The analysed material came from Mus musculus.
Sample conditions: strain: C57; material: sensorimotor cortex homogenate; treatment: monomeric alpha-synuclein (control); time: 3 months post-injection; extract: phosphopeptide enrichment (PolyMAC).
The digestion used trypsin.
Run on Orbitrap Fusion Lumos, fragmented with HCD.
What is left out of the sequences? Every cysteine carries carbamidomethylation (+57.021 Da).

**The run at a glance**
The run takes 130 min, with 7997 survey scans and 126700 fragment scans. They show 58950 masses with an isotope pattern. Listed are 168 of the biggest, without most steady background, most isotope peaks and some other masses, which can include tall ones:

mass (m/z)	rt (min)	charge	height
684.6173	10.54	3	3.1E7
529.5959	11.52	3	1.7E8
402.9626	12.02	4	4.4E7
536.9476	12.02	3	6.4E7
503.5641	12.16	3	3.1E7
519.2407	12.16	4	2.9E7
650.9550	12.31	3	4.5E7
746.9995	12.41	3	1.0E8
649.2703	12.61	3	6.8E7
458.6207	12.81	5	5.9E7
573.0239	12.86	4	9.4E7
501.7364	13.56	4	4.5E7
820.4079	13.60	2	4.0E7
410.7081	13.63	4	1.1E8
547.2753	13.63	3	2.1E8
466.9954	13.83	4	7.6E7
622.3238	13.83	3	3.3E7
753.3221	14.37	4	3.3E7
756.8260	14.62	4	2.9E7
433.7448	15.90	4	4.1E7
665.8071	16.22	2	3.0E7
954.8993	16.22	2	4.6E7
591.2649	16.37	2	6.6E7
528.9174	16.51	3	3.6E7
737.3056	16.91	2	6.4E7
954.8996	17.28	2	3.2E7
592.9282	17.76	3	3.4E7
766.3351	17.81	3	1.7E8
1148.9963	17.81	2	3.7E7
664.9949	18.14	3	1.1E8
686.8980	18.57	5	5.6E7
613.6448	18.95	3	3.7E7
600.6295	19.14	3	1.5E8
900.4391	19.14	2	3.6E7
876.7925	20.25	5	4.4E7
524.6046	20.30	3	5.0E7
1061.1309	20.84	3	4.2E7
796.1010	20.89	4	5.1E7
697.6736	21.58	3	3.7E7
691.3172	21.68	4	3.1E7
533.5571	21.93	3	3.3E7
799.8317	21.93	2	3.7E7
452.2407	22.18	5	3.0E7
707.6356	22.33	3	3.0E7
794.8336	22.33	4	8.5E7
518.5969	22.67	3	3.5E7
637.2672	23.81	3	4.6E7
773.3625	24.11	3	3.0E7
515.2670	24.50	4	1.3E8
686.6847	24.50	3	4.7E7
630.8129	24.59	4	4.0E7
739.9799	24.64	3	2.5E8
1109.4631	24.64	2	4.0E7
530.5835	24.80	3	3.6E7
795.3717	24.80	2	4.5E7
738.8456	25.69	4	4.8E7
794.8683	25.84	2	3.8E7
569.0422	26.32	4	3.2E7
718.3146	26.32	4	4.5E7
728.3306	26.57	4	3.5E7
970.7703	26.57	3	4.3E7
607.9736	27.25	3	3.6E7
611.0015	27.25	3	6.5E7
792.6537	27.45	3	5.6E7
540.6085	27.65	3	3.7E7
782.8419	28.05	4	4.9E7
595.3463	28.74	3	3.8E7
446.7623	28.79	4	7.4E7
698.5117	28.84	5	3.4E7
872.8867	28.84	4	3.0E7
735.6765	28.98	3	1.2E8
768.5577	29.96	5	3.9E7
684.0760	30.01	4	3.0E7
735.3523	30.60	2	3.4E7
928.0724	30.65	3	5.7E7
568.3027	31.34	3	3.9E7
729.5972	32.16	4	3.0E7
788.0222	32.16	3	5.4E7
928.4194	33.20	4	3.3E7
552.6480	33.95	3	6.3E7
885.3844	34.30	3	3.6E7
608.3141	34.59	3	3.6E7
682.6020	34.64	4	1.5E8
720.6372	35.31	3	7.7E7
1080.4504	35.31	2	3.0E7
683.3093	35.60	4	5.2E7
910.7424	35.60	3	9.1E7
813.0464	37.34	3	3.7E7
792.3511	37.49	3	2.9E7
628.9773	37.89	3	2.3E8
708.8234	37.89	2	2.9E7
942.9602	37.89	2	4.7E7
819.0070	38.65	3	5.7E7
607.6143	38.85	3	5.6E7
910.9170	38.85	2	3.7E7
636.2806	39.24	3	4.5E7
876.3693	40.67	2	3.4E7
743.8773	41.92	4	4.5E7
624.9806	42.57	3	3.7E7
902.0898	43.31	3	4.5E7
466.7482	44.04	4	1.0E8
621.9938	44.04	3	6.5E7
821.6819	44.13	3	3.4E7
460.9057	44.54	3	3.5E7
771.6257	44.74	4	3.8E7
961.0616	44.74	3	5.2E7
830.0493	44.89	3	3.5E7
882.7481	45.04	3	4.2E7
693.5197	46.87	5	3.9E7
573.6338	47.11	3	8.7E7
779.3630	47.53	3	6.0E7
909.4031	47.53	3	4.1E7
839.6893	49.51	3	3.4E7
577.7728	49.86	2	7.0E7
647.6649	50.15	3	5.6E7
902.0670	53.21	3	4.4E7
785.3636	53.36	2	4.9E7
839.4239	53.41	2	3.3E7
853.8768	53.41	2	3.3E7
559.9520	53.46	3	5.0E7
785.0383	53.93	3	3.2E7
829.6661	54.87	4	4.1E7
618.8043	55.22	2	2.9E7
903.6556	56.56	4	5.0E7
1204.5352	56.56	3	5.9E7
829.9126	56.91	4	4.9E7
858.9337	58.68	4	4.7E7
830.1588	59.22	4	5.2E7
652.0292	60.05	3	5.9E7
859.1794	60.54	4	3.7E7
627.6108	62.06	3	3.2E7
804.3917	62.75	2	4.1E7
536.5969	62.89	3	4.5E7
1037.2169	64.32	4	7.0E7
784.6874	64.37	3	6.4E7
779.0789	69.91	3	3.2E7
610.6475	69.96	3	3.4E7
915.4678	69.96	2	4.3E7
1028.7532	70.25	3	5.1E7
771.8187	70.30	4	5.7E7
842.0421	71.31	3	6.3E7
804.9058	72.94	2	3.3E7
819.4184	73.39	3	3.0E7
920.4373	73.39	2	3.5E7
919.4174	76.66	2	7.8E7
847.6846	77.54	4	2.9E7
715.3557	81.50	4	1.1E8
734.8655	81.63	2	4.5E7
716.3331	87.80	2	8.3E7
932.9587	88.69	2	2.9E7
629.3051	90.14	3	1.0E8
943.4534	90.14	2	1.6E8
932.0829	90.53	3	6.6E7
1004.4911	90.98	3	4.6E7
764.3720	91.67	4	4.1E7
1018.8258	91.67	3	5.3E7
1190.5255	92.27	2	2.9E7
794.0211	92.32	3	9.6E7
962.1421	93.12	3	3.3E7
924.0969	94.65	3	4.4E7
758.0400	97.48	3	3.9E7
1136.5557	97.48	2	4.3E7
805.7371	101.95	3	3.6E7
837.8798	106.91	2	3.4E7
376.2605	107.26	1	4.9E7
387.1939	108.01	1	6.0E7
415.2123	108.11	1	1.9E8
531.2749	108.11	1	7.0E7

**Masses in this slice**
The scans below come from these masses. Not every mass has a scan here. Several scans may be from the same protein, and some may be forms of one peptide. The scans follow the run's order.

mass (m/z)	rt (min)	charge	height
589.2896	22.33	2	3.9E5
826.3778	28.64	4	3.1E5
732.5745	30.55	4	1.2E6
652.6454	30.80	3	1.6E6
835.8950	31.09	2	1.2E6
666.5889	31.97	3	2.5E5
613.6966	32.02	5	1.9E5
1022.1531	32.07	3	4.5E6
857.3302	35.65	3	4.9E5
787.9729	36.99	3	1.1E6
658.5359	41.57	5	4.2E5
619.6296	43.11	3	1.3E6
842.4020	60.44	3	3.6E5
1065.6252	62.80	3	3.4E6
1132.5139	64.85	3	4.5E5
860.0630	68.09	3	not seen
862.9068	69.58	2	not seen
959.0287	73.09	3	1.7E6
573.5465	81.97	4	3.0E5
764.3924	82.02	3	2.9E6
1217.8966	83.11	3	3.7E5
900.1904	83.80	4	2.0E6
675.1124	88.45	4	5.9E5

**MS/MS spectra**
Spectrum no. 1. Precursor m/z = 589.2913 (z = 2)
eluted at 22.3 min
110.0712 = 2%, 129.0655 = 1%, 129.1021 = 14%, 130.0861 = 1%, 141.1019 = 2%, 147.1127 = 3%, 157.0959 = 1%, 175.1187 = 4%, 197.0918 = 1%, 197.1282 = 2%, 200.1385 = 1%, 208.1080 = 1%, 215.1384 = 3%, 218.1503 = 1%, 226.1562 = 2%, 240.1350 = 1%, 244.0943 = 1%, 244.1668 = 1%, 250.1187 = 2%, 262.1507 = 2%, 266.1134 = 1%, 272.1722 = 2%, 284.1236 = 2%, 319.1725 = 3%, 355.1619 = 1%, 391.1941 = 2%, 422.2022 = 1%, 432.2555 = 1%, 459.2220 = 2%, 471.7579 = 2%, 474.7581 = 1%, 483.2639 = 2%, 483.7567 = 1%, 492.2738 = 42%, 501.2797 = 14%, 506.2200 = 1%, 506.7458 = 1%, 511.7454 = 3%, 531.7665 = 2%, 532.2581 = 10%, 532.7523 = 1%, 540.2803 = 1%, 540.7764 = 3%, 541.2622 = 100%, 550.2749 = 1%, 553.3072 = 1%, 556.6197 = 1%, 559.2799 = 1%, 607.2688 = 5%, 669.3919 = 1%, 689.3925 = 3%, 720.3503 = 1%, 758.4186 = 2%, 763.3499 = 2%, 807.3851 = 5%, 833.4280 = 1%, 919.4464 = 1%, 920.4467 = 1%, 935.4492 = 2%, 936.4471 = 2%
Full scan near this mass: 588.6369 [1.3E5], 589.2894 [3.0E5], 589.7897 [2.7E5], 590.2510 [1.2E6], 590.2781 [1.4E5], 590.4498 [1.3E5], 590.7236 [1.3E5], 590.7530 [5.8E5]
Annotated peaks: 175.1187 = y1 +R | 262.1507 = y2 +S | 391.1941 = y3 +E | 506.2200 = y4 +D | 607.2688 = y5 +T | 720.3503 = y6 +I | 807.3851 = y7 +S | 935.4492 = y8 +Q | 459.2220 = y8-H2O 2+ | 215.1384 = a2
Leading candidate: EIQSITDESR (probable)
Source protein: Solute carrier family 12 member 5 (Slc12a5, Q91V14)

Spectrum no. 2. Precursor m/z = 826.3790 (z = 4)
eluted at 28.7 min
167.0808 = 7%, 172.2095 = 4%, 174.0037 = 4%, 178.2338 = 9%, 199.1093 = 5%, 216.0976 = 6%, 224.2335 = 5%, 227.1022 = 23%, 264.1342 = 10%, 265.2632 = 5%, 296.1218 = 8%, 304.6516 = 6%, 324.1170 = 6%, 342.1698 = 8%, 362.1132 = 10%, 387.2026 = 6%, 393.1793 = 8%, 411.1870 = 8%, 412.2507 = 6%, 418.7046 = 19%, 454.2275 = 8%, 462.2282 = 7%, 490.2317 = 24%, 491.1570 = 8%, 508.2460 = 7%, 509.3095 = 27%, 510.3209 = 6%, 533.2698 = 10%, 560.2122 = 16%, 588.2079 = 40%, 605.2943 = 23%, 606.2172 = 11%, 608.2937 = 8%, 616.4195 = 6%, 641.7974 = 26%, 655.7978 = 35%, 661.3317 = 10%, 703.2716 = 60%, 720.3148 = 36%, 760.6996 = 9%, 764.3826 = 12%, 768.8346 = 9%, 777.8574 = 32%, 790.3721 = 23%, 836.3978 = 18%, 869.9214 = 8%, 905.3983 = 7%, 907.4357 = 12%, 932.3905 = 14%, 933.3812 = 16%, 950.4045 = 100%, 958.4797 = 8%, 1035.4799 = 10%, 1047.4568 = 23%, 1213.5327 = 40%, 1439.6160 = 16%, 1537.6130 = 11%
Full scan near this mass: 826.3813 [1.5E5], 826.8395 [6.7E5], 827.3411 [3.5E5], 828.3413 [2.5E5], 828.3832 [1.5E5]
Annotated peaks: 412.2507 = y4 | 509.3095 = y5 +P | 958.4797 = y9 | 608.2937 = b5 | 304.6516 = b5 2+ | 836.3978 = b7 +ID | 418.7046 = b7 2+ | 907.4357 = b8 +A | 454.2275 = b8 2+ | 1035.4799 = b9 +Q | 764.3826 = y15-NH3 2+ | 869.9214 = y17-H2O 2+
Leading candidate: REHANIDAQS(+79.97)GSQAPN(+0.98)PSTTISPGKS(+79.97)PPPAK selected as M+1 (outside chance) / REHANIDAQSGSQAPNPSTTIS(+79.97)PGKS(+79.97)PPPAK selected as M+2 (outside chance) / REHANIDAQS(+79.97)GSQ(+0.98)APNPSTTISPGKS(+79.97)PPPAK selected as M+1 (outside chance)
Source protein: NAD-dependent protein deacetylase sirtuin-2 (Sirt2, Q8VDQ8), if the peptide is right

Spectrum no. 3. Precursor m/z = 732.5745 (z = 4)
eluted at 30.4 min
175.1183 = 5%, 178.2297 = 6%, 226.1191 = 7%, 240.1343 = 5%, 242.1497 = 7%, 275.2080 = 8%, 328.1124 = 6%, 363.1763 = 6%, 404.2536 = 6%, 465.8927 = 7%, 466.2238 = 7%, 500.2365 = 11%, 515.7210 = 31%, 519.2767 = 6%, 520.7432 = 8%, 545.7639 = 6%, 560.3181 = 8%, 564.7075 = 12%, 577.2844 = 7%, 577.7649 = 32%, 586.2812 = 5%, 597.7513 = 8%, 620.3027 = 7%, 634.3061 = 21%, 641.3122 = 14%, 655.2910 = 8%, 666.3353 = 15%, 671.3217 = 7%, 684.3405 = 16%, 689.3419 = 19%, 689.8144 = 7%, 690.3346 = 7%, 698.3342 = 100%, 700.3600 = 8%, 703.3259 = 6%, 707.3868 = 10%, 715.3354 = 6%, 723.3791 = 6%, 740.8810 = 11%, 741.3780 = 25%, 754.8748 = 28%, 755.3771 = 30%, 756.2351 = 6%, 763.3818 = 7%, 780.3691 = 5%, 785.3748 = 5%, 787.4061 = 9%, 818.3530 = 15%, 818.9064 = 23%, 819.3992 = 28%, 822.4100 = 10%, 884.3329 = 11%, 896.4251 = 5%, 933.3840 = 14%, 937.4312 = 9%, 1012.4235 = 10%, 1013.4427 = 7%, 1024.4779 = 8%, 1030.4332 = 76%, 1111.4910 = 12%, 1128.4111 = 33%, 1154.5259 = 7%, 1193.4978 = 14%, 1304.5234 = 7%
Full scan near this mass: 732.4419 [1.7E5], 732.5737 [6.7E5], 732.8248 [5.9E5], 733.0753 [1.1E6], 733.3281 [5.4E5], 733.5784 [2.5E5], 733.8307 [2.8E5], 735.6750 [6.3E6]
Annotated peaks: 275.2080 = y2 +KK | 404.2536 = y3 +E | 519.2767 = y4 +D | 634.3061 = y5 +D | 1128.4111 = y9 | 564.7075 = y9 2+ | 242.1497 = b3 +AGI | 741.3780 = b7 | 577.2844 = b11 2+ | 641.3122 = b12 2+ +Q | 698.3342 = b13 2+ +N | 465.8927 = b13 3+ | 754.8748 = b14 2+ +L | 818.9064 = b15 2+ +Q | 671.3217 = b18 3+ +YPD | 703.3259 = y6-H3PO4 | 818.3530 = y7-H3PO4 | 933.3840 = y8-H3PO4 | 1030.4332 = y9-H3PO4 | 515.7210 = y9-H3PO4 2+ | 1193.4978 = y10-H3PO4 | 723.3791 = b7-H2O | 689.8144 = b13-NH3 2+ | 226.1191 = int PQ | 328.1124 = int PDD | 363.1763 = int PQH | 500.2365 = int PQHH | 655.2910 = int PPM(+15.99)AQN | 466.2238 = b13 3+ isotope | 755.3771 = b14 2+ isotope
Leading candidate: AGIPQHHPPM(+15.99)AQNLQYPDDS(+79.97)DDEKK (secure)
Source protein: Nectin-1 (Nectin1, Q9JKF6)

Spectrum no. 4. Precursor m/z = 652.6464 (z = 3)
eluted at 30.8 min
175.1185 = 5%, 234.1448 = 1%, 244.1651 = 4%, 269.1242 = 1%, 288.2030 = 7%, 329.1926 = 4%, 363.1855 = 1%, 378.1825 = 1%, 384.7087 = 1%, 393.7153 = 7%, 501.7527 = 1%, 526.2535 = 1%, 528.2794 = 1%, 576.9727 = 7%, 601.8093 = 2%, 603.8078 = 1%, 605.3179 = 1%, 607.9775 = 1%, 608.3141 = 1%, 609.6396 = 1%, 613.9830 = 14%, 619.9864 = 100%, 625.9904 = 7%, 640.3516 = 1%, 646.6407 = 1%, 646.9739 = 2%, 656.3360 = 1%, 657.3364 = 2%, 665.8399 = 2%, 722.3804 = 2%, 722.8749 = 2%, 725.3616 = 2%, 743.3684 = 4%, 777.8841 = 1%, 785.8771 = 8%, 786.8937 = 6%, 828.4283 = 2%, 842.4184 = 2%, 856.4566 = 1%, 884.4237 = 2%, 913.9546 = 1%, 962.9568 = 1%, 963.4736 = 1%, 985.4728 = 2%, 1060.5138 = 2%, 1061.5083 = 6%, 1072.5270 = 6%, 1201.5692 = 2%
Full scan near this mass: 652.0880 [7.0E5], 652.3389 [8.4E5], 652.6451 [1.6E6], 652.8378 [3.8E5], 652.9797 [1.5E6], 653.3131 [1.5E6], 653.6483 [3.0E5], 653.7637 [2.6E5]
Annotated peaks: 175.1185 = y1 +R | 288.2030 = y2 +I | 378.1825 = y6 2+ | 528.2794 = b4 | 656.3360 = b5 +Q | 743.3684 = b6 +S | 856.4566 = b7 +I | 1072.5270 = b9 +TD | 1201.5692 = b10 +E | 329.1926 = y6-H3PO4 2+ | 393.7153 = y7-H3PO4 2+ | 501.7527 = y9-H3PO4 2+ | 601.8093 = y11-H3PO4 2+ | 665.8399 = y12-H3PO4 2+ | 722.3804 = y13-H3PO4 2+ | 269.1242 = b2-NH3 | 725.3616 = b6-H2O | 363.1855 = b6-H2O 2+ | 785.8771 = b14-H3PO4 2+ | 842.4184 = b15-H3PO4 2+ | 619.9864 = p-H3PO4 3+ | 646.6407 = p-H2O 3+ | 646.9739 = p-NH3 3+
Leading candidate: EREIQSITDES(+79.97)RGSIR (uncertain) / EREIQSITDESRGS(+79.97)IR (uncertain)
Same sequence; the site is what is uncertain.
Source protein: Solute carrier family 12 member 5 (Slc12a5, Q91V14)

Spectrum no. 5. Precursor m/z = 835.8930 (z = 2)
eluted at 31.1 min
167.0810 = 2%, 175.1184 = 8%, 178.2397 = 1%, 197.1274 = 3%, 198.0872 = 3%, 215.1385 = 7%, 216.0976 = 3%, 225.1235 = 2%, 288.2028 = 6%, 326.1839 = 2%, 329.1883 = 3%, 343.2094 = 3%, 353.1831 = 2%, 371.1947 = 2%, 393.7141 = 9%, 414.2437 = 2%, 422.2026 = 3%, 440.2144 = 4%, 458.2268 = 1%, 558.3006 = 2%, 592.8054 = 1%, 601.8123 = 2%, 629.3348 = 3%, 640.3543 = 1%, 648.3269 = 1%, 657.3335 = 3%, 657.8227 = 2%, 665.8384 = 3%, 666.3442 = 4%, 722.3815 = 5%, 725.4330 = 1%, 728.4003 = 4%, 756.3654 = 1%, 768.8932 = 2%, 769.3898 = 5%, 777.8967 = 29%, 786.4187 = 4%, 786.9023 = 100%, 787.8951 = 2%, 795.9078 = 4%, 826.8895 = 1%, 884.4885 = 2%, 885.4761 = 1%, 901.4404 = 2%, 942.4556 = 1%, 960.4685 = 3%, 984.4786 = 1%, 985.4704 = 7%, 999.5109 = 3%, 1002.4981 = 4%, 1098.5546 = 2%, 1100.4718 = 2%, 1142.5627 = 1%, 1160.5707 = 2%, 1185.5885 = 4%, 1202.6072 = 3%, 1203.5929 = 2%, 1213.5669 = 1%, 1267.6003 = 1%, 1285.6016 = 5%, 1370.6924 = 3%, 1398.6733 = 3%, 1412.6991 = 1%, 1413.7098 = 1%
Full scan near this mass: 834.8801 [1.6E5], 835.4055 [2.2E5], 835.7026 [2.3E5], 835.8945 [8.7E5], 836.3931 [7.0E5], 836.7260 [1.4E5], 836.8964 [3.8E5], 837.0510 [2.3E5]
Relative to scan 1, the neutral mass is about 493.20 Da heavier. The peaks in common include scan 1's y1. Moved by the same mass: that scan's y5 to 1100.4718 (y9 here), y6 to 1213.5669 (y10 here).
Annotated peaks: 175.1184 = y1 +R | 288.2028 = y2 +I | 1100.4718 = y9 | 1213.5669 = y10 +I | 371.1947 = b3 +EIQ | 458.2268 = b4 +S | 414.2437 = y4-H3PO4 | 786.4187 = y7-H3PO4 | 393.7141 = y7-H3PO4 2+ | 901.4404 = y8-H3PO4 | 1002.4981 = y9-H3PO4 | 558.3006 = y10-H3PO4 2+ | 1202.6072 = y11-H3PO4 | 601.8123 = y11-H3PO4 2+ | 665.8384 = y12-H3PO4 2+ | 722.3815 = y13-H3PO4 2+ | 225.1235 = b2-H2O | 353.1831 = b3-H2O | 440.2144 = b4-H2O | 1285.6016 = b12-H3PO4 | 1398.6733 = b13-H3PO4 | 215.1385 = a2 | 786.9023 = p-H3PO4 2+ | 826.8895 = p-H2O 2+ | 198.0872 = int QS-H2O | 216.0976 = int QS | 666.3442 = y12-H3PO4 2+ isotope
Leading candidate: EIQSITDESRGS(+79.97)IR (favoured) / EIQSITDES(+79.97)RGSIR (outside chance)
Same sequence; the site is what is uncertain.
Source protein: Solute carrier family 12 member 5 (Slc12a5, Q91V14)

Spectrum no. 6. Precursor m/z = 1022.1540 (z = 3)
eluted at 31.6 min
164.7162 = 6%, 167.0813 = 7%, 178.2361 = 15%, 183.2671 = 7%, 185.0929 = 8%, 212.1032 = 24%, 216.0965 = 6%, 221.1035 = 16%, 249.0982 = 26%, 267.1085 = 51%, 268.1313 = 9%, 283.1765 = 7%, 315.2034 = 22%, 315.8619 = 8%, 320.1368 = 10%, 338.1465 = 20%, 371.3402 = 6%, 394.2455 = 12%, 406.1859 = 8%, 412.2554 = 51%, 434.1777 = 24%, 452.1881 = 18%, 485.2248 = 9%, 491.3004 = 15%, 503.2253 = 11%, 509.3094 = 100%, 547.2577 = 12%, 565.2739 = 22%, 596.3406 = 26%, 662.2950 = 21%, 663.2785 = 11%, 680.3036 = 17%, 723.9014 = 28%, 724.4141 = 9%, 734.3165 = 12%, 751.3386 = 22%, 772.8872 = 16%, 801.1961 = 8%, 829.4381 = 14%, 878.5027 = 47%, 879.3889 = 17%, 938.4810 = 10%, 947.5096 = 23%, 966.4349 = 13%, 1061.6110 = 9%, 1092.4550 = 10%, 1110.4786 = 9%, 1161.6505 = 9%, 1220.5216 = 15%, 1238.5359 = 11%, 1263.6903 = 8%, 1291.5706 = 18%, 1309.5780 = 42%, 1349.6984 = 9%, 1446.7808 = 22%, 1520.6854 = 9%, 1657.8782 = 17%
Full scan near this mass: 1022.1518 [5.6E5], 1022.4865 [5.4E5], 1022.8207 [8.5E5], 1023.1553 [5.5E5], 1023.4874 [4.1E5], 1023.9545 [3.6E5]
Annotated peaks: 315.2034 = y3 +PAK | 412.2554 = y4 +P | 509.3094 = y5 +P | 596.3406 = y6 +S | 878.5027 = y9 +PGK | 772.8872 = y15 2+ | 267.1085 = b2 +EH | 338.1465 = b3 +A | 452.1881 = b4 +N | 565.2739 = b5 +I | 680.3036 = b6 +D | 751.3386 = b7 +A | 879.3889 = b8 +Q | 966.4349 = b9 +S | 1110.4786 = b11 +GS | 1238.5359 = b12 +Q | 1309.5780 = b13 +A | 1520.6854 = b15 +PN | 394.2455 = y4-H2O | 1161.6505 = y12-H3PO4 | 1446.7808 = y15-H3PO4 | 723.9014 = y15-H3PO4 2+ | 1657.8782 = y17-H3PO4 | 829.4381 = y17-H3PO4 2+ | 249.0982 = b2-H2O | 320.1368 = b3-H2O | 434.1777 = b4-H2O | 547.2577 = b5-H2O | 662.2950 = b6-H2O | 663.2785 = b6-NH3 | 734.3165 = b7-NH3 | 503.2253 = b10-H2O 2+ | 1220.5216 = b12-H2O | 1291.5706 = b13-H2O | 167.0813 = int PS-H2O | 185.0929 = int PS | 212.1032 = int PN | 216.0965 = int QS | 283.1765 = int PGK
Leading candidate: EHANIDAQSGSQAPNPSTTIS(+79.97)PGKSPPPAK (favoured) / EHANIDAQSGSQAPNPSTT(+79.97)ISPGKSPPPAK (outside chance)
Same sequence; the site is what is uncertain.
Source protein: NAD-dependent protein deacetylase sirtuin-2 (Sirt2, Q8VDQ8)

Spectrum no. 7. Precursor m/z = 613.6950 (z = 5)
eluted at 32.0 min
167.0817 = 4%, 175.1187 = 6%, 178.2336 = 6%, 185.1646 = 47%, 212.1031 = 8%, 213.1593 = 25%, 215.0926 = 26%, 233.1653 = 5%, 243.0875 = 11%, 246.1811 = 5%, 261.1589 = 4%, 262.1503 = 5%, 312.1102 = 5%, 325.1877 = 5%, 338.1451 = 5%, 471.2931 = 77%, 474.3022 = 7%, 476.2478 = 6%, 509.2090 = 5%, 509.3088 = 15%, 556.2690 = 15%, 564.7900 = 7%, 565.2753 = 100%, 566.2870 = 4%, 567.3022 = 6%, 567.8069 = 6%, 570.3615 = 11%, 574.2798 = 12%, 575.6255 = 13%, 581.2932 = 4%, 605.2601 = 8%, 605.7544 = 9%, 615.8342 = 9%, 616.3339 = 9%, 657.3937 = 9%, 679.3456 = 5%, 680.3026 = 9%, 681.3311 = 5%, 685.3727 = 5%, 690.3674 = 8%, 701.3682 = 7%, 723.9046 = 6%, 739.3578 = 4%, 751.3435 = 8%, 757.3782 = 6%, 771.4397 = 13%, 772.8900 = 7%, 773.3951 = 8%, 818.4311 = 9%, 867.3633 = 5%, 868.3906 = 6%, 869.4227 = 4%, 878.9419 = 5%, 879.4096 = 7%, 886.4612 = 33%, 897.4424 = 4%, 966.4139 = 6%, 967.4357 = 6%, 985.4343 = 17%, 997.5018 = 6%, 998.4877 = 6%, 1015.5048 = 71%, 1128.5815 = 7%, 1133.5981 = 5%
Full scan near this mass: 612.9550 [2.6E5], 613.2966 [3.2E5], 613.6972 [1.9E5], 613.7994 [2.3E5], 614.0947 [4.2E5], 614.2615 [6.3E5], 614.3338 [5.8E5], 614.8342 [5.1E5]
Annotated peaks: 509.3088 = y5 | 261.1589 = y8 3+ +GKS | 772.8900 = y15 2+ | 681.3311 = y20 3+ | 338.1451 = b3 +EHA | 565.2753 = b5 +NI | 680.3026 = b6 +D | 751.3435 = b7 +A | 879.4096 = b8 +Q | 966.4139 = b9 +S | 723.9046 = y15-H3PO4 2+ | 869.4227 = y17-H2O 2+ | 773.3951 = y15 2+ isotope
Leading candidate: EHANIDAQSGSQAPNPSTTIS(+79.97)PGKSPPPAK (uncertain) / EHANIDAQSGSQAPNPS(+79.97)TTISPGKSPPPAK (outside chance) / EHANIDAQSGSQAPNPSTT(+79.97)ISPGKSPPPAK (outside chance) / EHANIDAQSGSQAPNPST(+79.97)TISPGKSPPPAK (outside chance)
Same sequence; the site is what is uncertain.
Source protein: NAD-dependent protein deacetylase sirtuin-2 (Sirt2, Q8VDQ8), if the peptide is right
Another precursor seems to contribute: VLEDNSVPQVK/2 at m/z 614.33, with 213.1593 = b2 | 246.1811 = y2 | 471.2931 = y4 | 570.3615 = y5 | 657.3937 = y6 | 757.3782 = b7 | 771.4397 = y7 | 886.4612 = y8 | 1015.5048 = y9

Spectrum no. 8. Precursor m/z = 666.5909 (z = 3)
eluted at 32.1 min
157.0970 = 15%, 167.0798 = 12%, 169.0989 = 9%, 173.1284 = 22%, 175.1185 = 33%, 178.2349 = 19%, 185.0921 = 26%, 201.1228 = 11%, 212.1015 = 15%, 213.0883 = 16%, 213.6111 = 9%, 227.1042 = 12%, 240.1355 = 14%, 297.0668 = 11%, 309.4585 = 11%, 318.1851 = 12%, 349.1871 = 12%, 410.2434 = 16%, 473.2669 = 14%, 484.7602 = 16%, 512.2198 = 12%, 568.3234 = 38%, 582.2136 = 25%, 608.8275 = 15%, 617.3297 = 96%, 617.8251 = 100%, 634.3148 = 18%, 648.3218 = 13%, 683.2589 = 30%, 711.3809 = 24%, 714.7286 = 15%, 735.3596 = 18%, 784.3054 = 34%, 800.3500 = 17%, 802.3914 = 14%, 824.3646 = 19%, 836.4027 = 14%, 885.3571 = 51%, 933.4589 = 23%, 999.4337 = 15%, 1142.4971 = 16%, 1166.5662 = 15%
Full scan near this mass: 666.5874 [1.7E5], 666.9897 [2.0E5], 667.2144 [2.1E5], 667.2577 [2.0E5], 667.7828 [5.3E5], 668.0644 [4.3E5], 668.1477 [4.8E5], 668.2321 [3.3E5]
Annotated peaks: 175.1185 = y1 +R | 582.2136 = y4 +CCS | 683.2589 = y5 +T | 784.3054 = y6 +T | 885.3571 = y7 +T | 1142.4971 = y10 +SGL | 167.0798 = b2-H3PO4
Leading candidate: S(+79.97)PSLS(+79.97)SHSGLTTTCCSR (outside chance) / SPS(+79.97)LS(+79.97)SHSGLTTTCCSR (outside chance) / S(+79.97)PS(+79.97)LSSHSGLTTTCCSR (outside chance) / SPSLS(+79.97)S(+79.97)HSGLTTTCCSR (outside chance)
Same sequence; the site is what is uncertain.
Source protein: A-type voltage-gated potassium channel KCND3 (Kcnd3, Q9Z0V1), if the peptide is right

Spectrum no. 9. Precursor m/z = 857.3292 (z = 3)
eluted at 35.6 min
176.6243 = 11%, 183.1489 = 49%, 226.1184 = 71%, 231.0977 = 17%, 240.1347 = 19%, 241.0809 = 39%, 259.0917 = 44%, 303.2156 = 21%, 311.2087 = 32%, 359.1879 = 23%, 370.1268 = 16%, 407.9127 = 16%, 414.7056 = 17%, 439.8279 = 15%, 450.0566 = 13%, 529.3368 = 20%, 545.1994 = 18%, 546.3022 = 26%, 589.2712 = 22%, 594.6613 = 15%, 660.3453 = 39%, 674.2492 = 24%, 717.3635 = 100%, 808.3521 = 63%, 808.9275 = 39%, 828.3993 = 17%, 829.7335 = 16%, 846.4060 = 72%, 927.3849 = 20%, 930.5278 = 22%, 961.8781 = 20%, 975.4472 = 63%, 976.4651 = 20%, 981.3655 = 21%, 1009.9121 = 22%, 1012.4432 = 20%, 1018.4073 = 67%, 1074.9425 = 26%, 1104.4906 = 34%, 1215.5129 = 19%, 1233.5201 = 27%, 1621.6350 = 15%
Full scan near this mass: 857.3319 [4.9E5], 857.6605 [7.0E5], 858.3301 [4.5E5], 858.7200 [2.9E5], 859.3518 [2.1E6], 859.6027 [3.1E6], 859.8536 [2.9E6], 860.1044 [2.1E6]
Annotated peaks: 303.2156 = y2 +RK | 546.3022 = y5 +GGE | 660.3453 = y7 +GG | 717.3635 = y8 +G | 359.1879 = y8 2+ | 846.4060 = y9 +E | 975.4472 = y10 +E | 1104.4906 = y11 +E | 1233.5201 = y12 +E | 226.1184 = b3 +AGP | 828.3993 = y9-H2O | 414.7056 = y9-H2O 2+ | 1215.5129 = y12-H2O | 981.3655 = b10-H3PO4 | 231.0977 = int EE-CO | 241.0809 = int EE-H2O | 259.0917 = int EE
Leading candidate: AGPLGGS(+79.97)S(+79.97)YEEEEEEEGGGGGERK (uncertain) / AGPLGGS(+79.97)SY(+79.97)EEEEEEEGGGGGERK (outside chance) / AGPLGGSS(+79.97)Y(+79.97)EEEEEEEGGGGGERK (outside chance)
Same sequence; the site is what is uncertain.
Source protein: Nectin-1 (Nectin1, Q9JKF6)

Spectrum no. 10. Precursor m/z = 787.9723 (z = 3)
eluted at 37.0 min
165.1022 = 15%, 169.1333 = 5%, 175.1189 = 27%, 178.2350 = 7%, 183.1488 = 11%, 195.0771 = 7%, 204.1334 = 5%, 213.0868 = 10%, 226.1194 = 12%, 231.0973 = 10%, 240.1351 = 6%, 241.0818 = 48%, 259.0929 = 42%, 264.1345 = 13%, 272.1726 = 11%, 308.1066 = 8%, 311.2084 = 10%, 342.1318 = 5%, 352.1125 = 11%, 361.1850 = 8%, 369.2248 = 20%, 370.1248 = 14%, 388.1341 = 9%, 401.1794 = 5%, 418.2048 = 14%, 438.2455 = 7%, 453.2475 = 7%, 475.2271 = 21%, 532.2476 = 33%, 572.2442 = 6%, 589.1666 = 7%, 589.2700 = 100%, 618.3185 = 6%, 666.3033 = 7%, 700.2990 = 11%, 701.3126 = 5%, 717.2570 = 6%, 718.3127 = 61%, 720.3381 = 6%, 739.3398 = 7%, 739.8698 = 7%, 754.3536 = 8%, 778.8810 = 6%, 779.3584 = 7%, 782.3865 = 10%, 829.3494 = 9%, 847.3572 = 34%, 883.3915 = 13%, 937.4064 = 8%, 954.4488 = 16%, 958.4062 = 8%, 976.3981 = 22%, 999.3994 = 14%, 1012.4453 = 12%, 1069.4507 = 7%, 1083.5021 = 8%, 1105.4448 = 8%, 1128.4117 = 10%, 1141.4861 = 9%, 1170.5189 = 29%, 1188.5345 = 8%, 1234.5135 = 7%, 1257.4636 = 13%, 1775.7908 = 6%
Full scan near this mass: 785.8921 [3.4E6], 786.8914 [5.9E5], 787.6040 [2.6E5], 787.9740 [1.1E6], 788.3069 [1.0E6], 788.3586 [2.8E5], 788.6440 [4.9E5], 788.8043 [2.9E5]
Annotated peaks: 175.1189 = y1 +R | 361.1850 = y3 +GE | 418.2048 = y4 +G | 475.2271 = y5 +G | 532.2476 = y6 +G | 589.2700 = y7 +G | 718.3127 = y8 +E | 847.3572 = y9 +E | 976.3981 = y10 +E | 1105.4448 = y11 +E | 226.1194 = b3 +AGP | 453.2475 = b6 +LGG | 1257.4636 = b12 | 401.1794 = y4-NH3 | 572.2442 = y7-NH3 | 700.2990 = y8-H2O | 829.3494 = y9-H2O | 231.0973 = int EE-CO | 241.0818 = int EE-H2O | 259.0929 = int EE | 370.1248 = int EEE-H2O | 388.1341 = int EEE
Leading candidate: AGPLGGSS(+79.97)YEEEEEEEGGGGGER (uncertain) / AGPLGGS(+79.97)SYEEEEEEEGGGGGER (outside chance) / AGPLGGSSY(+79.97)EEEEEEEGGGGGER (outside chance)
Same sequence; the site is what is uncertain.
Source protein: Nectin-1 (Nectin1, Q9JKF6)

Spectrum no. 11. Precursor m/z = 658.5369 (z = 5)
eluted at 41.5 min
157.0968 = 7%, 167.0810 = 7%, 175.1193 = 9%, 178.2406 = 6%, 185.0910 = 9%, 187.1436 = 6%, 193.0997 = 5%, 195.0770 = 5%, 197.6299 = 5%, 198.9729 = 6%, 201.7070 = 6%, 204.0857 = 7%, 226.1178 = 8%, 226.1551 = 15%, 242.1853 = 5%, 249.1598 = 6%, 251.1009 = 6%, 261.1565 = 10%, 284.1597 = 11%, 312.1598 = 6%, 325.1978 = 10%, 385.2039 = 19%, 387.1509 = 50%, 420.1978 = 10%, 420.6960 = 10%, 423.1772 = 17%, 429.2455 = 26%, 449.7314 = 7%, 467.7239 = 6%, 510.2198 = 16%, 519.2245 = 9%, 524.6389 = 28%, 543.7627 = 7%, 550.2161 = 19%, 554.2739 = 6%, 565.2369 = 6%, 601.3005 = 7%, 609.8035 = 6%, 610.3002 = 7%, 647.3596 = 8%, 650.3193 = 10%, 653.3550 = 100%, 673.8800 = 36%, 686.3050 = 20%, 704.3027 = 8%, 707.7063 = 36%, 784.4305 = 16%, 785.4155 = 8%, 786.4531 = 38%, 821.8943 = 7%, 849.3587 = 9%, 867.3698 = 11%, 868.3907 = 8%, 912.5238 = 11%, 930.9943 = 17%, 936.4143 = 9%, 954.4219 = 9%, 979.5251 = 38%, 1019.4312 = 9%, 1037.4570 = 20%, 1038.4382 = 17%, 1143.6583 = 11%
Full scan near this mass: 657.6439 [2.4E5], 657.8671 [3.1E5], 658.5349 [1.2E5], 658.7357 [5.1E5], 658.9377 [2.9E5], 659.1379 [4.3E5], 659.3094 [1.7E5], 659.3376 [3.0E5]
Annotated peaks: 261.1565 = y2 +NK | 429.2455 = y4 +PA | 784.4305 = y8 | 912.5238 = y9 +K | 673.8800 = y13 2+ | 786.4531 = y15 2+ +PK | 524.6389 = y15 3+ | 930.9943 = y18 2+ +SSD | 979.5251 = y19 2+ +P | 653.3550 = y19 3+ | 707.7063 = y20 3+ +Y | 423.1772 = b3 +VRS(+79.97) | 867.3698 = b7 | 325.1978 = b3-H3PO4 | 686.3050 = b6-H2O | 849.3587 = b7-H2O | 385.2039 = b7-H3PO4 2+ | 1038.4382 = b9-NH3 | 519.2245 = b9-H2O 2+ | 157.0968 = int PS-CO | 167.0810 = int PS-H2O | 185.0910 = int PS | 226.1551 = int PK | 242.1853 = int LK | 251.1009 = int SY | 387.1509 = int PSSD
Leading candidate: VRS(+79.97)PPSYSTLYPSSDPKPSHLKGQVAPANK (probable)
Source protein: Synaptopodin (Synpo, Q8CC35)

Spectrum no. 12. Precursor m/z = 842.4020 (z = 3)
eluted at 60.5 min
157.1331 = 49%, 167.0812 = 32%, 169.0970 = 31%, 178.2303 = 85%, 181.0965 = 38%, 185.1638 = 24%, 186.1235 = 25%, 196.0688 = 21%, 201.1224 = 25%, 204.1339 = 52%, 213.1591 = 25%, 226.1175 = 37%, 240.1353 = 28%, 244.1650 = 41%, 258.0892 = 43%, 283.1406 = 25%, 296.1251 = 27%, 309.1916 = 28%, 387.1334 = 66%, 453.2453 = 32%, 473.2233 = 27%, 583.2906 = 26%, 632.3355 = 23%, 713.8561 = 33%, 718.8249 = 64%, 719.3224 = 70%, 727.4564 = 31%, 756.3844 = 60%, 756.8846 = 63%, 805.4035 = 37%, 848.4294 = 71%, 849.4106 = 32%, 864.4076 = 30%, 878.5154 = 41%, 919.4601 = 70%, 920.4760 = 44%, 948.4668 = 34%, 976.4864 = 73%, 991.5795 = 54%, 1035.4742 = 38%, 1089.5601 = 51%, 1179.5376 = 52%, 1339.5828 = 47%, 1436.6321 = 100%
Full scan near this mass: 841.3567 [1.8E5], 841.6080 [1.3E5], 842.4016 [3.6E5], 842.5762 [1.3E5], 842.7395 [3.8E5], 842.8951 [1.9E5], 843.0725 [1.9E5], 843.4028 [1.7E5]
Annotated peaks: 204.1339 = y2 +GK | 848.4294 = y7 | 919.4601 = y8 +A | 1179.5376 = y10 +EM | 1339.5828 = y11 +C | 1436.6321 = y12 +P | 718.8249 = y12 2+ | 976.4864 = b9 | 1089.5601 = b10 +L | 186.1235 = y2-H2O | 878.5154 = b9-H3PO4 | 991.5795 = b10-H3PO4 | 157.1331 = a2 | 387.1334 = int PCE | 719.3224 = y12 2+ isotope
Leading candidate: ALGS(+79.97)PTKQLLPCEMACNEKLGK (favoured) / ALGSPT(+79.97)KQLLPCEMACNEKLGK (outside chance)
Same sequence; the site is what is uncertain.
Source protein: N-acetylneuraminate-9-phosphate synthase (Nans, Q99J77)

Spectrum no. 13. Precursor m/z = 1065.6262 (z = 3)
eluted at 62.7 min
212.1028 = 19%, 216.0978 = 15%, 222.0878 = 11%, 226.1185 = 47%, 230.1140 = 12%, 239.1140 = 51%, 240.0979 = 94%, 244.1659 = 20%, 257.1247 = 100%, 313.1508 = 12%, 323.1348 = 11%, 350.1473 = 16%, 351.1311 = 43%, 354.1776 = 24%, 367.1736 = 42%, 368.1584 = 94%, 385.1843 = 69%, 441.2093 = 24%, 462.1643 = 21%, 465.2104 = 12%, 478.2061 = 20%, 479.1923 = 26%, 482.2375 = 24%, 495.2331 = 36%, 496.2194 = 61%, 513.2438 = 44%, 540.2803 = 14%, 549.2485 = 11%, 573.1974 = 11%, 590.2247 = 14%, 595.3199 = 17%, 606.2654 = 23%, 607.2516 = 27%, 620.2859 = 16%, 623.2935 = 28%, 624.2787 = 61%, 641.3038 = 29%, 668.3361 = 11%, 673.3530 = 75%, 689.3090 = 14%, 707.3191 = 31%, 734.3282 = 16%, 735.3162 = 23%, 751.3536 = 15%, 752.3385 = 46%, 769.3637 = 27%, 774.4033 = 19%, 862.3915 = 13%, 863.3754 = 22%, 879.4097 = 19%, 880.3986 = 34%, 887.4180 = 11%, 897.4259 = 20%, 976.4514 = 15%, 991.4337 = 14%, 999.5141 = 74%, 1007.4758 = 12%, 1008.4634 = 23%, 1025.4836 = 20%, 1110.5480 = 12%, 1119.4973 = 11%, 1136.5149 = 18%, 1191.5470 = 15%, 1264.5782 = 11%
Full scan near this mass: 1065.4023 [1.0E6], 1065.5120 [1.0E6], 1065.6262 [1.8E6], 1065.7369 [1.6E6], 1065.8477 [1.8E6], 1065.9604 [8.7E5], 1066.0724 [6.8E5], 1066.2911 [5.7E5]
Annotated peaks: 257.1247 = b3 +AGQ | 239.1140 = b3-H2O | 240.0979 = b3-NH3
Leading candidate: AGQMPTAIIGGVAGS(+79.97)VLLVLIVVGGIIVALRR selected as M+1 (outside chance) / AGQMPT(+79.97)AIIGGVAGSVLLVLIVVGGIIVALRR selected as M+1 (outside chance)
Same sequence; the site is what is uncertain.
Source protein: Nectin-1 (Nectin1, Q9JKF6), if the peptide is right

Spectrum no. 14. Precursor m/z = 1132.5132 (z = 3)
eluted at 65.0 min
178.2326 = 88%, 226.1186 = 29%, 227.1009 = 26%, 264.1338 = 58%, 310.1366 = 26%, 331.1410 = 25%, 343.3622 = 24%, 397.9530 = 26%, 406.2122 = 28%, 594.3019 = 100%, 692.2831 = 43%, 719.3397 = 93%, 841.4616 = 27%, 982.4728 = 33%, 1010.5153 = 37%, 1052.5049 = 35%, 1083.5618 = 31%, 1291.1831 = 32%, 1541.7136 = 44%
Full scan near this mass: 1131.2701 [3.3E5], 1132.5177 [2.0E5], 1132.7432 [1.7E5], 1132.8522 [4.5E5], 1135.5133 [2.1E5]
Annotated peaks: -
Leading candidate: unknown

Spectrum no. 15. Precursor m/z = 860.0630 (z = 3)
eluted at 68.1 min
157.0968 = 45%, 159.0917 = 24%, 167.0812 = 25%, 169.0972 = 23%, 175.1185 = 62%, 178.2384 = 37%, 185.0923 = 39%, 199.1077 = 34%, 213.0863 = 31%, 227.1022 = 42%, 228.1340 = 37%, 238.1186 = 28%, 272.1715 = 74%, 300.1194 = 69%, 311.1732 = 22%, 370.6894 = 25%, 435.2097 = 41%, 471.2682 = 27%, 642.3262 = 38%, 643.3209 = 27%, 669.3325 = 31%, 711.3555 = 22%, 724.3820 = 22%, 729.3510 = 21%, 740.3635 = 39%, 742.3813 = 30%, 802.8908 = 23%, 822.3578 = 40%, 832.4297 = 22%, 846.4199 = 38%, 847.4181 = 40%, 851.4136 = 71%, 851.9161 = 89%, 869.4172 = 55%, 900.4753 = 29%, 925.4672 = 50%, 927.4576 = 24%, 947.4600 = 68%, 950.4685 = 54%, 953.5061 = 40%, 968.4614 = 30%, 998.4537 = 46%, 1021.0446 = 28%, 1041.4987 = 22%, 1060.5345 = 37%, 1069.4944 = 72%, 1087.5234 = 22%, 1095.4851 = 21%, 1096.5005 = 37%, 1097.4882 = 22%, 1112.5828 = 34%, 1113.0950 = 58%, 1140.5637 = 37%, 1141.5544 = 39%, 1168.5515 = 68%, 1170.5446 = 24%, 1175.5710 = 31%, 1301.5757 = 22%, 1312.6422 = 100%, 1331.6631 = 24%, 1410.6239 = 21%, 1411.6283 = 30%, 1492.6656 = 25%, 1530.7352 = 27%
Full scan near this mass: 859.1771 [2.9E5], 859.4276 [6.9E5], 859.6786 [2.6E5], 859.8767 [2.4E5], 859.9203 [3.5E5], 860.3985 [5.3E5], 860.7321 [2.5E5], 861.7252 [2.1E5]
Annotated peaks: 175.1185 = y1 +R | 272.1715 = y2 +P | 1410.6239 = y11 | 669.3325 = b7 | 740.3635 = b8 +A | 370.6894 = b8 2+ | 869.4172 = b9 +E | 435.2097 = b9 2+ | 998.4537 = b10 +E | 1069.4944 = b11 +A | 1168.5515 = b12 +V | 822.3578 = y6-H2O | 900.4753 = y8-H3PO4 | 1312.6422 = y11-H3PO4 | 1492.6656 = y12-NH3 | 851.4136 = b9-H2O | 1041.4987 = a11 | 1140.5637 = a12 | 311.1732 = int PAAA | 159.0917 = imm W | 1411.6283 = y11 isotope
Leading candidate: DRASPAAAEEAVPEWASCLKS(+79.97)PR (probable) / DRASPAAAEEAVPEWAS(+79.97)CLKSPR (outside chance)
Same sequence; the site is what is uncertain.
Source protein: Synaptopodin (Synpo, Q8CC35)

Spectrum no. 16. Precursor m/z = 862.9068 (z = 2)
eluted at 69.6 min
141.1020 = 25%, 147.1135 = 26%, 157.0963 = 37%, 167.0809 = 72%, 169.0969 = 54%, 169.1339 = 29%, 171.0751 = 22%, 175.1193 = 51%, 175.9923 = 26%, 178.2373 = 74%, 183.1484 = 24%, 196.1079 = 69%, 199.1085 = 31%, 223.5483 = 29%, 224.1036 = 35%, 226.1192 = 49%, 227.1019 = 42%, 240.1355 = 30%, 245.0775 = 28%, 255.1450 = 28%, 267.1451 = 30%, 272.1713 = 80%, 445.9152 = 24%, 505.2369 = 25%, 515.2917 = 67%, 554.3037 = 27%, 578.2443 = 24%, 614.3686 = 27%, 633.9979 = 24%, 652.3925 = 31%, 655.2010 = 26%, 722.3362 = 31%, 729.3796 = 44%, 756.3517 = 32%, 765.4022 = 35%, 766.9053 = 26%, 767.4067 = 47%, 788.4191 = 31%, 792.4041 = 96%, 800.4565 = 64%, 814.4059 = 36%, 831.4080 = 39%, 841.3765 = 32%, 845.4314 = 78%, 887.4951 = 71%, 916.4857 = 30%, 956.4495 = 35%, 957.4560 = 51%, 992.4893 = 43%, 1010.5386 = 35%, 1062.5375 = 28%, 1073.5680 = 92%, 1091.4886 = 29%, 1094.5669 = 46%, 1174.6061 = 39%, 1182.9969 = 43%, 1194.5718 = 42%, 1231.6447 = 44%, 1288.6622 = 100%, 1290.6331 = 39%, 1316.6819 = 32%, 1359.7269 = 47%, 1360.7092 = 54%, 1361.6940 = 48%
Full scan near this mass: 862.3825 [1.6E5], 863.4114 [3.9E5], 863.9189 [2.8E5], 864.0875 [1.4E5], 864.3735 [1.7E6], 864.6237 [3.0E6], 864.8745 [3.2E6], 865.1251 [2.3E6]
Annotated peaks: 175.1193 = y1 +R | 272.1713 = y2 +P | 515.2917 = y5 +SGV | 614.3686 = y6 +V | 800.4565 = y8 +SV | 887.4951 = y9 +S | 1073.5680 = y10 +W | 1174.6061 = y11 +T | 1231.6447 = y12 +G | 1288.6622 = y13 +G | 1359.7269 = y14 +A | 255.1450 = y2-NH3 | 171.0751 = b2-H3PO4 | 226.1192 = int PAG
Leading candidate: TS(+79.97)PAGGTWSSVVSGVPR (probable)
Source protein: Ataxin-2 (Atxn2, O70305)

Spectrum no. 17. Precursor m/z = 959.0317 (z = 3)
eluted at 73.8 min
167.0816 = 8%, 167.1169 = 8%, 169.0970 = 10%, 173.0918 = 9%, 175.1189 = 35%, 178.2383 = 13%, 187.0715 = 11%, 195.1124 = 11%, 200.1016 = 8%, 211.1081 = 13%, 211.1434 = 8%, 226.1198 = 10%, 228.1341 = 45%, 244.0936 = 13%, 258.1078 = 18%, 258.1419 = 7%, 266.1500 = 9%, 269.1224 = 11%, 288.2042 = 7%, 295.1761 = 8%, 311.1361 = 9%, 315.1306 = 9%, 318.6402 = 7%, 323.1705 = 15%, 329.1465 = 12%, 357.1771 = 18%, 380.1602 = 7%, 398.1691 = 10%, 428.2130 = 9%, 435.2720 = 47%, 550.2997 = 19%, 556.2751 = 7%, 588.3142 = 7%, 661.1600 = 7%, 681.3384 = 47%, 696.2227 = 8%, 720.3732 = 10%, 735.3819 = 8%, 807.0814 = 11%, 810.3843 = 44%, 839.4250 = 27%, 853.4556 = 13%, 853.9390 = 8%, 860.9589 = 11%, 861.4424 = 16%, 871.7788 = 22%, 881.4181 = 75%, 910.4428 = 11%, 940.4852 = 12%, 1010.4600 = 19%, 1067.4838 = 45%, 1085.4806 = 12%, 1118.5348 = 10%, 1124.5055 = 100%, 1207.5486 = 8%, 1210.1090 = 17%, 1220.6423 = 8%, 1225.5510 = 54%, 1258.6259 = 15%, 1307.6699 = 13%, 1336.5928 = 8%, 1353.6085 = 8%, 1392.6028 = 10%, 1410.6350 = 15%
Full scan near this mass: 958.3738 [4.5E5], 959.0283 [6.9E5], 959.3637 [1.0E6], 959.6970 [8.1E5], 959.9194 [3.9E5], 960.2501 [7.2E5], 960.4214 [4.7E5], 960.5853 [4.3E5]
Annotated peaks: 175.1189 = y1 +R | 288.2042 = y2 +L | 435.2720 = y3 +F | 550.2997 = y4 +D | 681.3384 = y5 +M | 810.3843 = y6 +E | 881.4181 = y7 +A | 1010.4600 = y8 +E | 1067.4838 = y9 +G | 1124.5055 = y10 +G | 1225.5510 = y11 +T | 1353.6085 = y13 +GA | 1410.6350 = y14 +G | 228.1341 = b2 +VQ | 357.1771 = b3 +E | 428.2130 = b4 +A | 556.2751 = b5 +Q | 1207.5486 = y11-H2O | 1336.5928 = y13-NH3 | 211.1081 = b2-NH3 | 173.0918 = int AT | 187.0715 = int EG | 200.1016 = int AQ | 244.0936 = int QD | 258.1078 = int QE | 311.1361 = int QEA-H2O | 315.1306 = int AQD | 329.1465 = int QEA
Leading candidate: VQEAQDS(+79.97)DS(+79.97)DTEGGATGGEAEMDFLR (uncertain) / VQEAQDS(+79.97)DSDT(+79.97)EGGATGGEAEMDFLR (outside chance) / VQEAQDSDS(+79.97)DT(+79.97)EGGATGGEAEMDFLR (outside chance)
Same sequence; the site is what is uncertain.
Source protein: NAD-dependent protein deacetylase sirtuin-2 (Sirt2, Q8VDQ8)

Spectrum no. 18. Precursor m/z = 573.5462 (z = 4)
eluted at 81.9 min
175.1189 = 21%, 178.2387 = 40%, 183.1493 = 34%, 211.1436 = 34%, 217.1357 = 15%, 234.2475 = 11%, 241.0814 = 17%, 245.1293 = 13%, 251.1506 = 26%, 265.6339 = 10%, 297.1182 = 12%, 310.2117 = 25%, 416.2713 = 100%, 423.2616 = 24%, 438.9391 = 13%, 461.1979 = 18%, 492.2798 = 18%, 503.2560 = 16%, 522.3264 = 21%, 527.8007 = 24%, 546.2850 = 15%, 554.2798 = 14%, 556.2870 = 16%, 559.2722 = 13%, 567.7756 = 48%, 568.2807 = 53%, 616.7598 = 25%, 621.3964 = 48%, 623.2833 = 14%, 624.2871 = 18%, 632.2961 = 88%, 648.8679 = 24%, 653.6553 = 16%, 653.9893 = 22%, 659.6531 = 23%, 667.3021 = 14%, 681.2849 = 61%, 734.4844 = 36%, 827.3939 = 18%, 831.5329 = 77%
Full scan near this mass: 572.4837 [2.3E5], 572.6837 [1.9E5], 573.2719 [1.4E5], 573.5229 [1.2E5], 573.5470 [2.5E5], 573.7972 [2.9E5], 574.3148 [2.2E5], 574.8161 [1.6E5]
Annotated peaks: 423.2616 = y3 +YLK | 522.3264 = y4 +V | 621.3964 = y5 +V | 734.4844 = y6 +L | 831.5329 = y7 +P | 416.2713 = y7 2+ | 251.1506 = b2 +HL | 616.7598 = b10 2+ | 681.2849 = b11 2+ +E | 503.2560 = b9-H3PO4 2+ | 567.7756 = b10-H3PO4 2+ | 632.2961 = b11-H3PO4 2+ | 183.1493 = int PL-CO | 211.1436 = int PL | 310.2117 = int VPL | 568.2807 = b10-H3PO4 2+ isotope
Leading candidate: HLEKVAS(+79.97)EEEEVPLVVYLK (secure)
Source protein: Synaptopodin (Synpo, Q8CC35)

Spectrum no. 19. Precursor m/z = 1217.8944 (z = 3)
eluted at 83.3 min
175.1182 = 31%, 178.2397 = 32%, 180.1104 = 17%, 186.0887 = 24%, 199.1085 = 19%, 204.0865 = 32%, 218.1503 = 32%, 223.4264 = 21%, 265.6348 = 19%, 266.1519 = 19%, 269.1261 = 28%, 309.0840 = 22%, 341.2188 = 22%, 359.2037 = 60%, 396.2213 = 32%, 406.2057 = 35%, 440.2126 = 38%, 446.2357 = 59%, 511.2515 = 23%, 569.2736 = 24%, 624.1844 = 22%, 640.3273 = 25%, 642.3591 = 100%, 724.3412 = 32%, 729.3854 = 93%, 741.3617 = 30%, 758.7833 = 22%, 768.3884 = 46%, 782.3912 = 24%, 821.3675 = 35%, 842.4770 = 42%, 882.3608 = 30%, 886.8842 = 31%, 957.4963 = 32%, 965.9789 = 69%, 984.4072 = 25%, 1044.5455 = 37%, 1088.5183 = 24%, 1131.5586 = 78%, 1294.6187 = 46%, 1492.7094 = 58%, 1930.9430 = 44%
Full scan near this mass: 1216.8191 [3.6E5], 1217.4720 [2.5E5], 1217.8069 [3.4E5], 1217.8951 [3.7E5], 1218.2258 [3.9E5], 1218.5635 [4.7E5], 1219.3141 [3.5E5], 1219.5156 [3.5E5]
Annotated peaks: 175.1182 = y1 +R | 359.2037 = y3 +PS | 446.2357 = y4 +S | 642.3591 = y6 +PV | 729.3854 = y7 +S | 842.4770 = y8 +I | 957.4963 = y9 +D | 1044.5455 = y10 +S | 1131.5586 = y11 +S | 1294.6187 = y12 +Y | 1492.7094 = y14 +PT | 821.3675 = y15-H2O 2+ | 199.1085 = int PT | 396.2213 = int APVQ | 440.2126 = int PVQD | 640.3273 = int PVQDSL
Leading candidate: SS(+79.97)PGLYTAPVQDSLQPTAVS(+79.97)PTYSSDISPVSPSR (outside chance) / SSPGLYT(+79.97)APVQDSLQPTAVS(+79.97)PTYSSDISPVSPSR (outside chance) / SS(+79.97)PGLYT(+79.97)APVQDSLQPTAVSPTYSSDISPVSPSR (outside chance) / S(+79.97)S(+79.97)PGLYTAPVQDSLQPTAVSPTYSSDISPVSPSR (outside chance)
Same sequence; the site is what is uncertain.
Source protein: Synaptopodin (Synpo, Q8CC35), if the peptide is right

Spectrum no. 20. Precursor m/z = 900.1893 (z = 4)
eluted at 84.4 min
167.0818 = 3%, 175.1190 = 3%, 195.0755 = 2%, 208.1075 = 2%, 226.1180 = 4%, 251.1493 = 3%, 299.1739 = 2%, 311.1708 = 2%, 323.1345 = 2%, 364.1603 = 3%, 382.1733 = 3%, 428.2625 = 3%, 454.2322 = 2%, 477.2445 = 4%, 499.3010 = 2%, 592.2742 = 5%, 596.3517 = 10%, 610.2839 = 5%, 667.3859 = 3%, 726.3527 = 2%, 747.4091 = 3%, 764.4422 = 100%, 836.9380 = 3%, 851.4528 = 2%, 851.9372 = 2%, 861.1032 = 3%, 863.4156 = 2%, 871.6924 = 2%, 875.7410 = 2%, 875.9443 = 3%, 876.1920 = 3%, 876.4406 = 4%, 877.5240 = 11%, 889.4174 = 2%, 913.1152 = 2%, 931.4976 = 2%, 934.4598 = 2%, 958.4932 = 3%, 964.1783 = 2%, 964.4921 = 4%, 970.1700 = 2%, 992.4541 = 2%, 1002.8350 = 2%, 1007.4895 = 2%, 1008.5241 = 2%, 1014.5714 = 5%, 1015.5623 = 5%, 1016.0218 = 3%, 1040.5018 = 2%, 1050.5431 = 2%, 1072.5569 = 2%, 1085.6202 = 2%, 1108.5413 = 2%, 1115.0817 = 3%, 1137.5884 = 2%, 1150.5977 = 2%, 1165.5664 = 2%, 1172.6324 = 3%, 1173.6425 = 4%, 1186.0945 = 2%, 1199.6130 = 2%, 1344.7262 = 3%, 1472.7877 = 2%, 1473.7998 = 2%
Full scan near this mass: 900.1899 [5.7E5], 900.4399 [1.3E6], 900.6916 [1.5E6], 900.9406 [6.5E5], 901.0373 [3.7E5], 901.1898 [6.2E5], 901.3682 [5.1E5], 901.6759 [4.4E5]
Annotated peaks: 175.1190 = y1 +R | 428.2625 = y4 +PVG | 499.3010 = y5 +A | 596.3517 = y6 +P | 667.3859 = y7 +A | 764.4422 = y8 +P | 877.5240 = y9 +L | 1014.5714 = y10 +H | 1085.6202 = y11 +A | 1172.6324 = y12 +S | 1344.7262 = y14 +TA | 1472.7877 = y15 +Q | 1016.0218 = y20 2+ | 1115.0817 = y22 2+ +PT | 964.1783 = y27 3+ | 747.4091 = y8-NH3 | 382.1733 = b4-H3PO4 | 610.2839 = b6-H3PO4 | 226.1180 = int PQ | 251.1493 = int HL | 454.2322 = int PQLD | 1173.6425 = y12 isotope | 1473.7998 = y15 isotope
Leading candidate: SS(+79.97)PQLDPLRKS(+79.97)PTMEQAVQTASAHLPAPAPVGR (uncertain) / S(+79.97)SPQLDPLRKS(+79.97)PTMEQAVQTASAHLPAPAPVGR (uncertain)
Same sequence; the site is what is uncertain.
Source protein: Protein LSM14 homolog A (Lsm14a, Q8K2F8)

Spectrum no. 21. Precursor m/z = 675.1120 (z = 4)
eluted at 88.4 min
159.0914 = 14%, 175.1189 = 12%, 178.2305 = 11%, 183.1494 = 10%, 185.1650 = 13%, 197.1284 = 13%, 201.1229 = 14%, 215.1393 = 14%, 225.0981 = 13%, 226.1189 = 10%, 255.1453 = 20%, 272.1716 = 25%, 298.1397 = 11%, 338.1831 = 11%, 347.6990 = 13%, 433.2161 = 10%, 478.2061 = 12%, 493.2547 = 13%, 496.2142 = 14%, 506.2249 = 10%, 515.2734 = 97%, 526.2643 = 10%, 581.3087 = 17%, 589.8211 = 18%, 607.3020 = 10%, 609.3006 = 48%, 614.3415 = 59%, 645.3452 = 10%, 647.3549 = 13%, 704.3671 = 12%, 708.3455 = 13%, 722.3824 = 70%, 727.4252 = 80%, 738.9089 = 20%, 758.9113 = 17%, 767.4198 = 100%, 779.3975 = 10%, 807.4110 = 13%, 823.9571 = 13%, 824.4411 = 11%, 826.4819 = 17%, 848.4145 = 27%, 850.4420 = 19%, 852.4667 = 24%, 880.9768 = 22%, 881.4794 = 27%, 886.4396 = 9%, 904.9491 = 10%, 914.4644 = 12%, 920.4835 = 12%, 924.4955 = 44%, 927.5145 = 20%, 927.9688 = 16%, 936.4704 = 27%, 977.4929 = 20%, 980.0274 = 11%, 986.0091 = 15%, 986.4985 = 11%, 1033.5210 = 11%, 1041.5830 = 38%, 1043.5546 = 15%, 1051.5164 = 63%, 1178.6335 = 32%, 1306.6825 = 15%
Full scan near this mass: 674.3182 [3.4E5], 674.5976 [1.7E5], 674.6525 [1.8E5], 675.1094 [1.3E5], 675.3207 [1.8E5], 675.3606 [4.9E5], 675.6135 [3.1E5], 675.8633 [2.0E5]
Annotated peaks: 175.1189 = y1 +R | 272.1716 = y2 +P | 515.2734 = y4 +GW | 614.3415 = y5 +V | 727.4252 = y6 +L | 826.4819 = y7 +V | 1041.5830 = y9 +NT | 1178.6335 = y10 +H | 589.8211 = y10 2+ | 1306.6825 = y11 +Q | 738.9089 = y13 2+ +GL | 767.4198 = y14 2+ +G | 823.9571 = y15 2+ +L | 852.4667 = y16 2+ +G | 880.9768 = y17 2+ +G | 924.4955 = y18 2+ +S | 496.2142 = b5 | 609.3006 = b6 +L | 722.3824 = b7 +I | 850.4420 = b8 +Q | 1051.5164 = b11 +SGG | 526.2643 = b11 2+ | 936.4704 = b19 2+ | 986.0091 = b20 2+ +V | 255.1453 = y2-NH3 | 581.3087 = y10-NH3 2+ | 645.3452 = y11-NH3 2+ | 758.9113 = y14-NH3 2+ | 980.0274 = y19-NH3 2+ | 478.2061 = b5-H2O | 704.3671 = b7-H2O | 1033.5210 = b11-H2O | 927.9688 = b19-NH3 2+ | 977.4929 = b20-NH3 2+ | 201.1229 = int TV | 225.0981 = int SH | 338.1831 = int SHL | 493.2547 = int LQHN | 159.0914 = imm W | 881.4794 = y17 2+ isotope
Leading candidate: DGVSHLIQSGGLGGLQHNTVLVGWPR (secure)
Source protein: Solute carrier family 12 member 5 (Slc12a5, Q91V14)

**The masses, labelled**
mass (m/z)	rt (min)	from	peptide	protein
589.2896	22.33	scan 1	EIQSITDESR	Slc12a5
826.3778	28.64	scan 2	REHANIDAQS(+79.97)GSQAPN(+0.98)PSTTISPGKS(+79.97)PPPAK selected as M+1 (only a guess)	Sirt2, if the peptide is right
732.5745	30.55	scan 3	AGIPQHHPPM(+15.99)AQNLQYPDDS(+79.97)DDEKK	Nectin1
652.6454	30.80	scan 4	EREIQSITDES(+79.97)RGSIR (site uncertain)	Slc12a5
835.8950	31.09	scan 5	EIQSITDESRGS(+79.97)IR (site uncertain)	Slc12a5
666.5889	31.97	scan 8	S(+79.97)PSLS(+79.97)SHSGLTTTCCSR (only a guess)	Kcnd3, if the peptide is right
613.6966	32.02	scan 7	EHANIDAQSGSQAPNPSTTIS(+79.97)PGKSPPPAK (only a guess)	Sirt2, if the peptide is right
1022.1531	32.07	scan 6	EHANIDAQSGSQAPNPSTTIS(+79.97)PGKSPPPAK (site uncertain)	Sirt2
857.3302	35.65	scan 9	AGPLGGS(+79.97)S(+79.97)YEEEEEEEGGGGGERK (site uncertain)	Nectin1
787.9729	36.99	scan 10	AGPLGGSS(+79.97)YEEEEEEEGGGGGER (site uncertain)	Nectin1
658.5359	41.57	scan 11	VRS(+79.97)PPSYSTLYPSSDPKPSHLKGQVAPANK	Synpo
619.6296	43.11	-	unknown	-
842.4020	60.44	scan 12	ALGS(+79.97)PTKQLLPCEMACNEKLGK (site uncertain)	Nans
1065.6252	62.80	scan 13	AGQMPTAIIGGVAGS(+79.97)VLLVLIVVGGIIVALRR selected as M+1 (only a guess)	Nectin1, if the peptide is right
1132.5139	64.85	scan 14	unknown	-
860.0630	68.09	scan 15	DRASPAAAEEAVPEWASCLKS(+79.97)PR (site uncertain)	Synpo
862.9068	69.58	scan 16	TS(+79.97)PAGGTWSSVVSGVPR	Atxn2
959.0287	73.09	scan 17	VQEAQDS(+79.97)DS(+79.97)DTEGGATGGEAEMDFLR (site uncertain)	Sirt2
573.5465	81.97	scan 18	HLEKVAS(+79.97)EEEEVPLVVYLK	Synpo
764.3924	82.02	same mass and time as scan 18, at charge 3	HLEKVAS(+79.97)EEEEVPLVVYLK	Synpo
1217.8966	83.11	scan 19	SS(+79.97)PGLYTAPVQDSLQPTAVS(+79.97)PTYSSDISPVSPSR (only a guess)	Synpo, if the peptide is right
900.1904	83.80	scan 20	SS(+79.97)PQLDPLRKS(+79.97)PTMEQAVQTASAHLPAPAPVGR (site uncertain)	Lsm14a
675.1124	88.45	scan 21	DGVSHLIQSGGLGGLQHNTVLVGWPR	Slc12a5

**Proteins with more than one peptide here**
- Scans 1, 4, 5 and 21: 4 peptides of Solute carrier family 12 member 5 (Slc12a5, Q91V14). These scans cover residues 775-800 and 950-965 of its 1138 residues.
- Scans 3, 9 and 10: 3 peptides of Nectin-1 (Nectin1, Q9JKF6). These scans cover residues 402-450 of its 515 residues. Scan 13 may belong here too.
- Scans 6 and 17: 2 peptides of NAD-dependent protein deacetylase sirtuin-2 (Sirt2, Q8VDQ8). These scans cover residues 17-42 and 348-377 of its 389 residues. Scans 2 and 7 may belong here too.
- Scans 11, 15 and 18: 3 peptides of Synaptopodin (Synpo, Q8CC35). These scans cover residues 252-270, 565-594 and 669-691 of its 929 residues. Scan 19 may belong here too.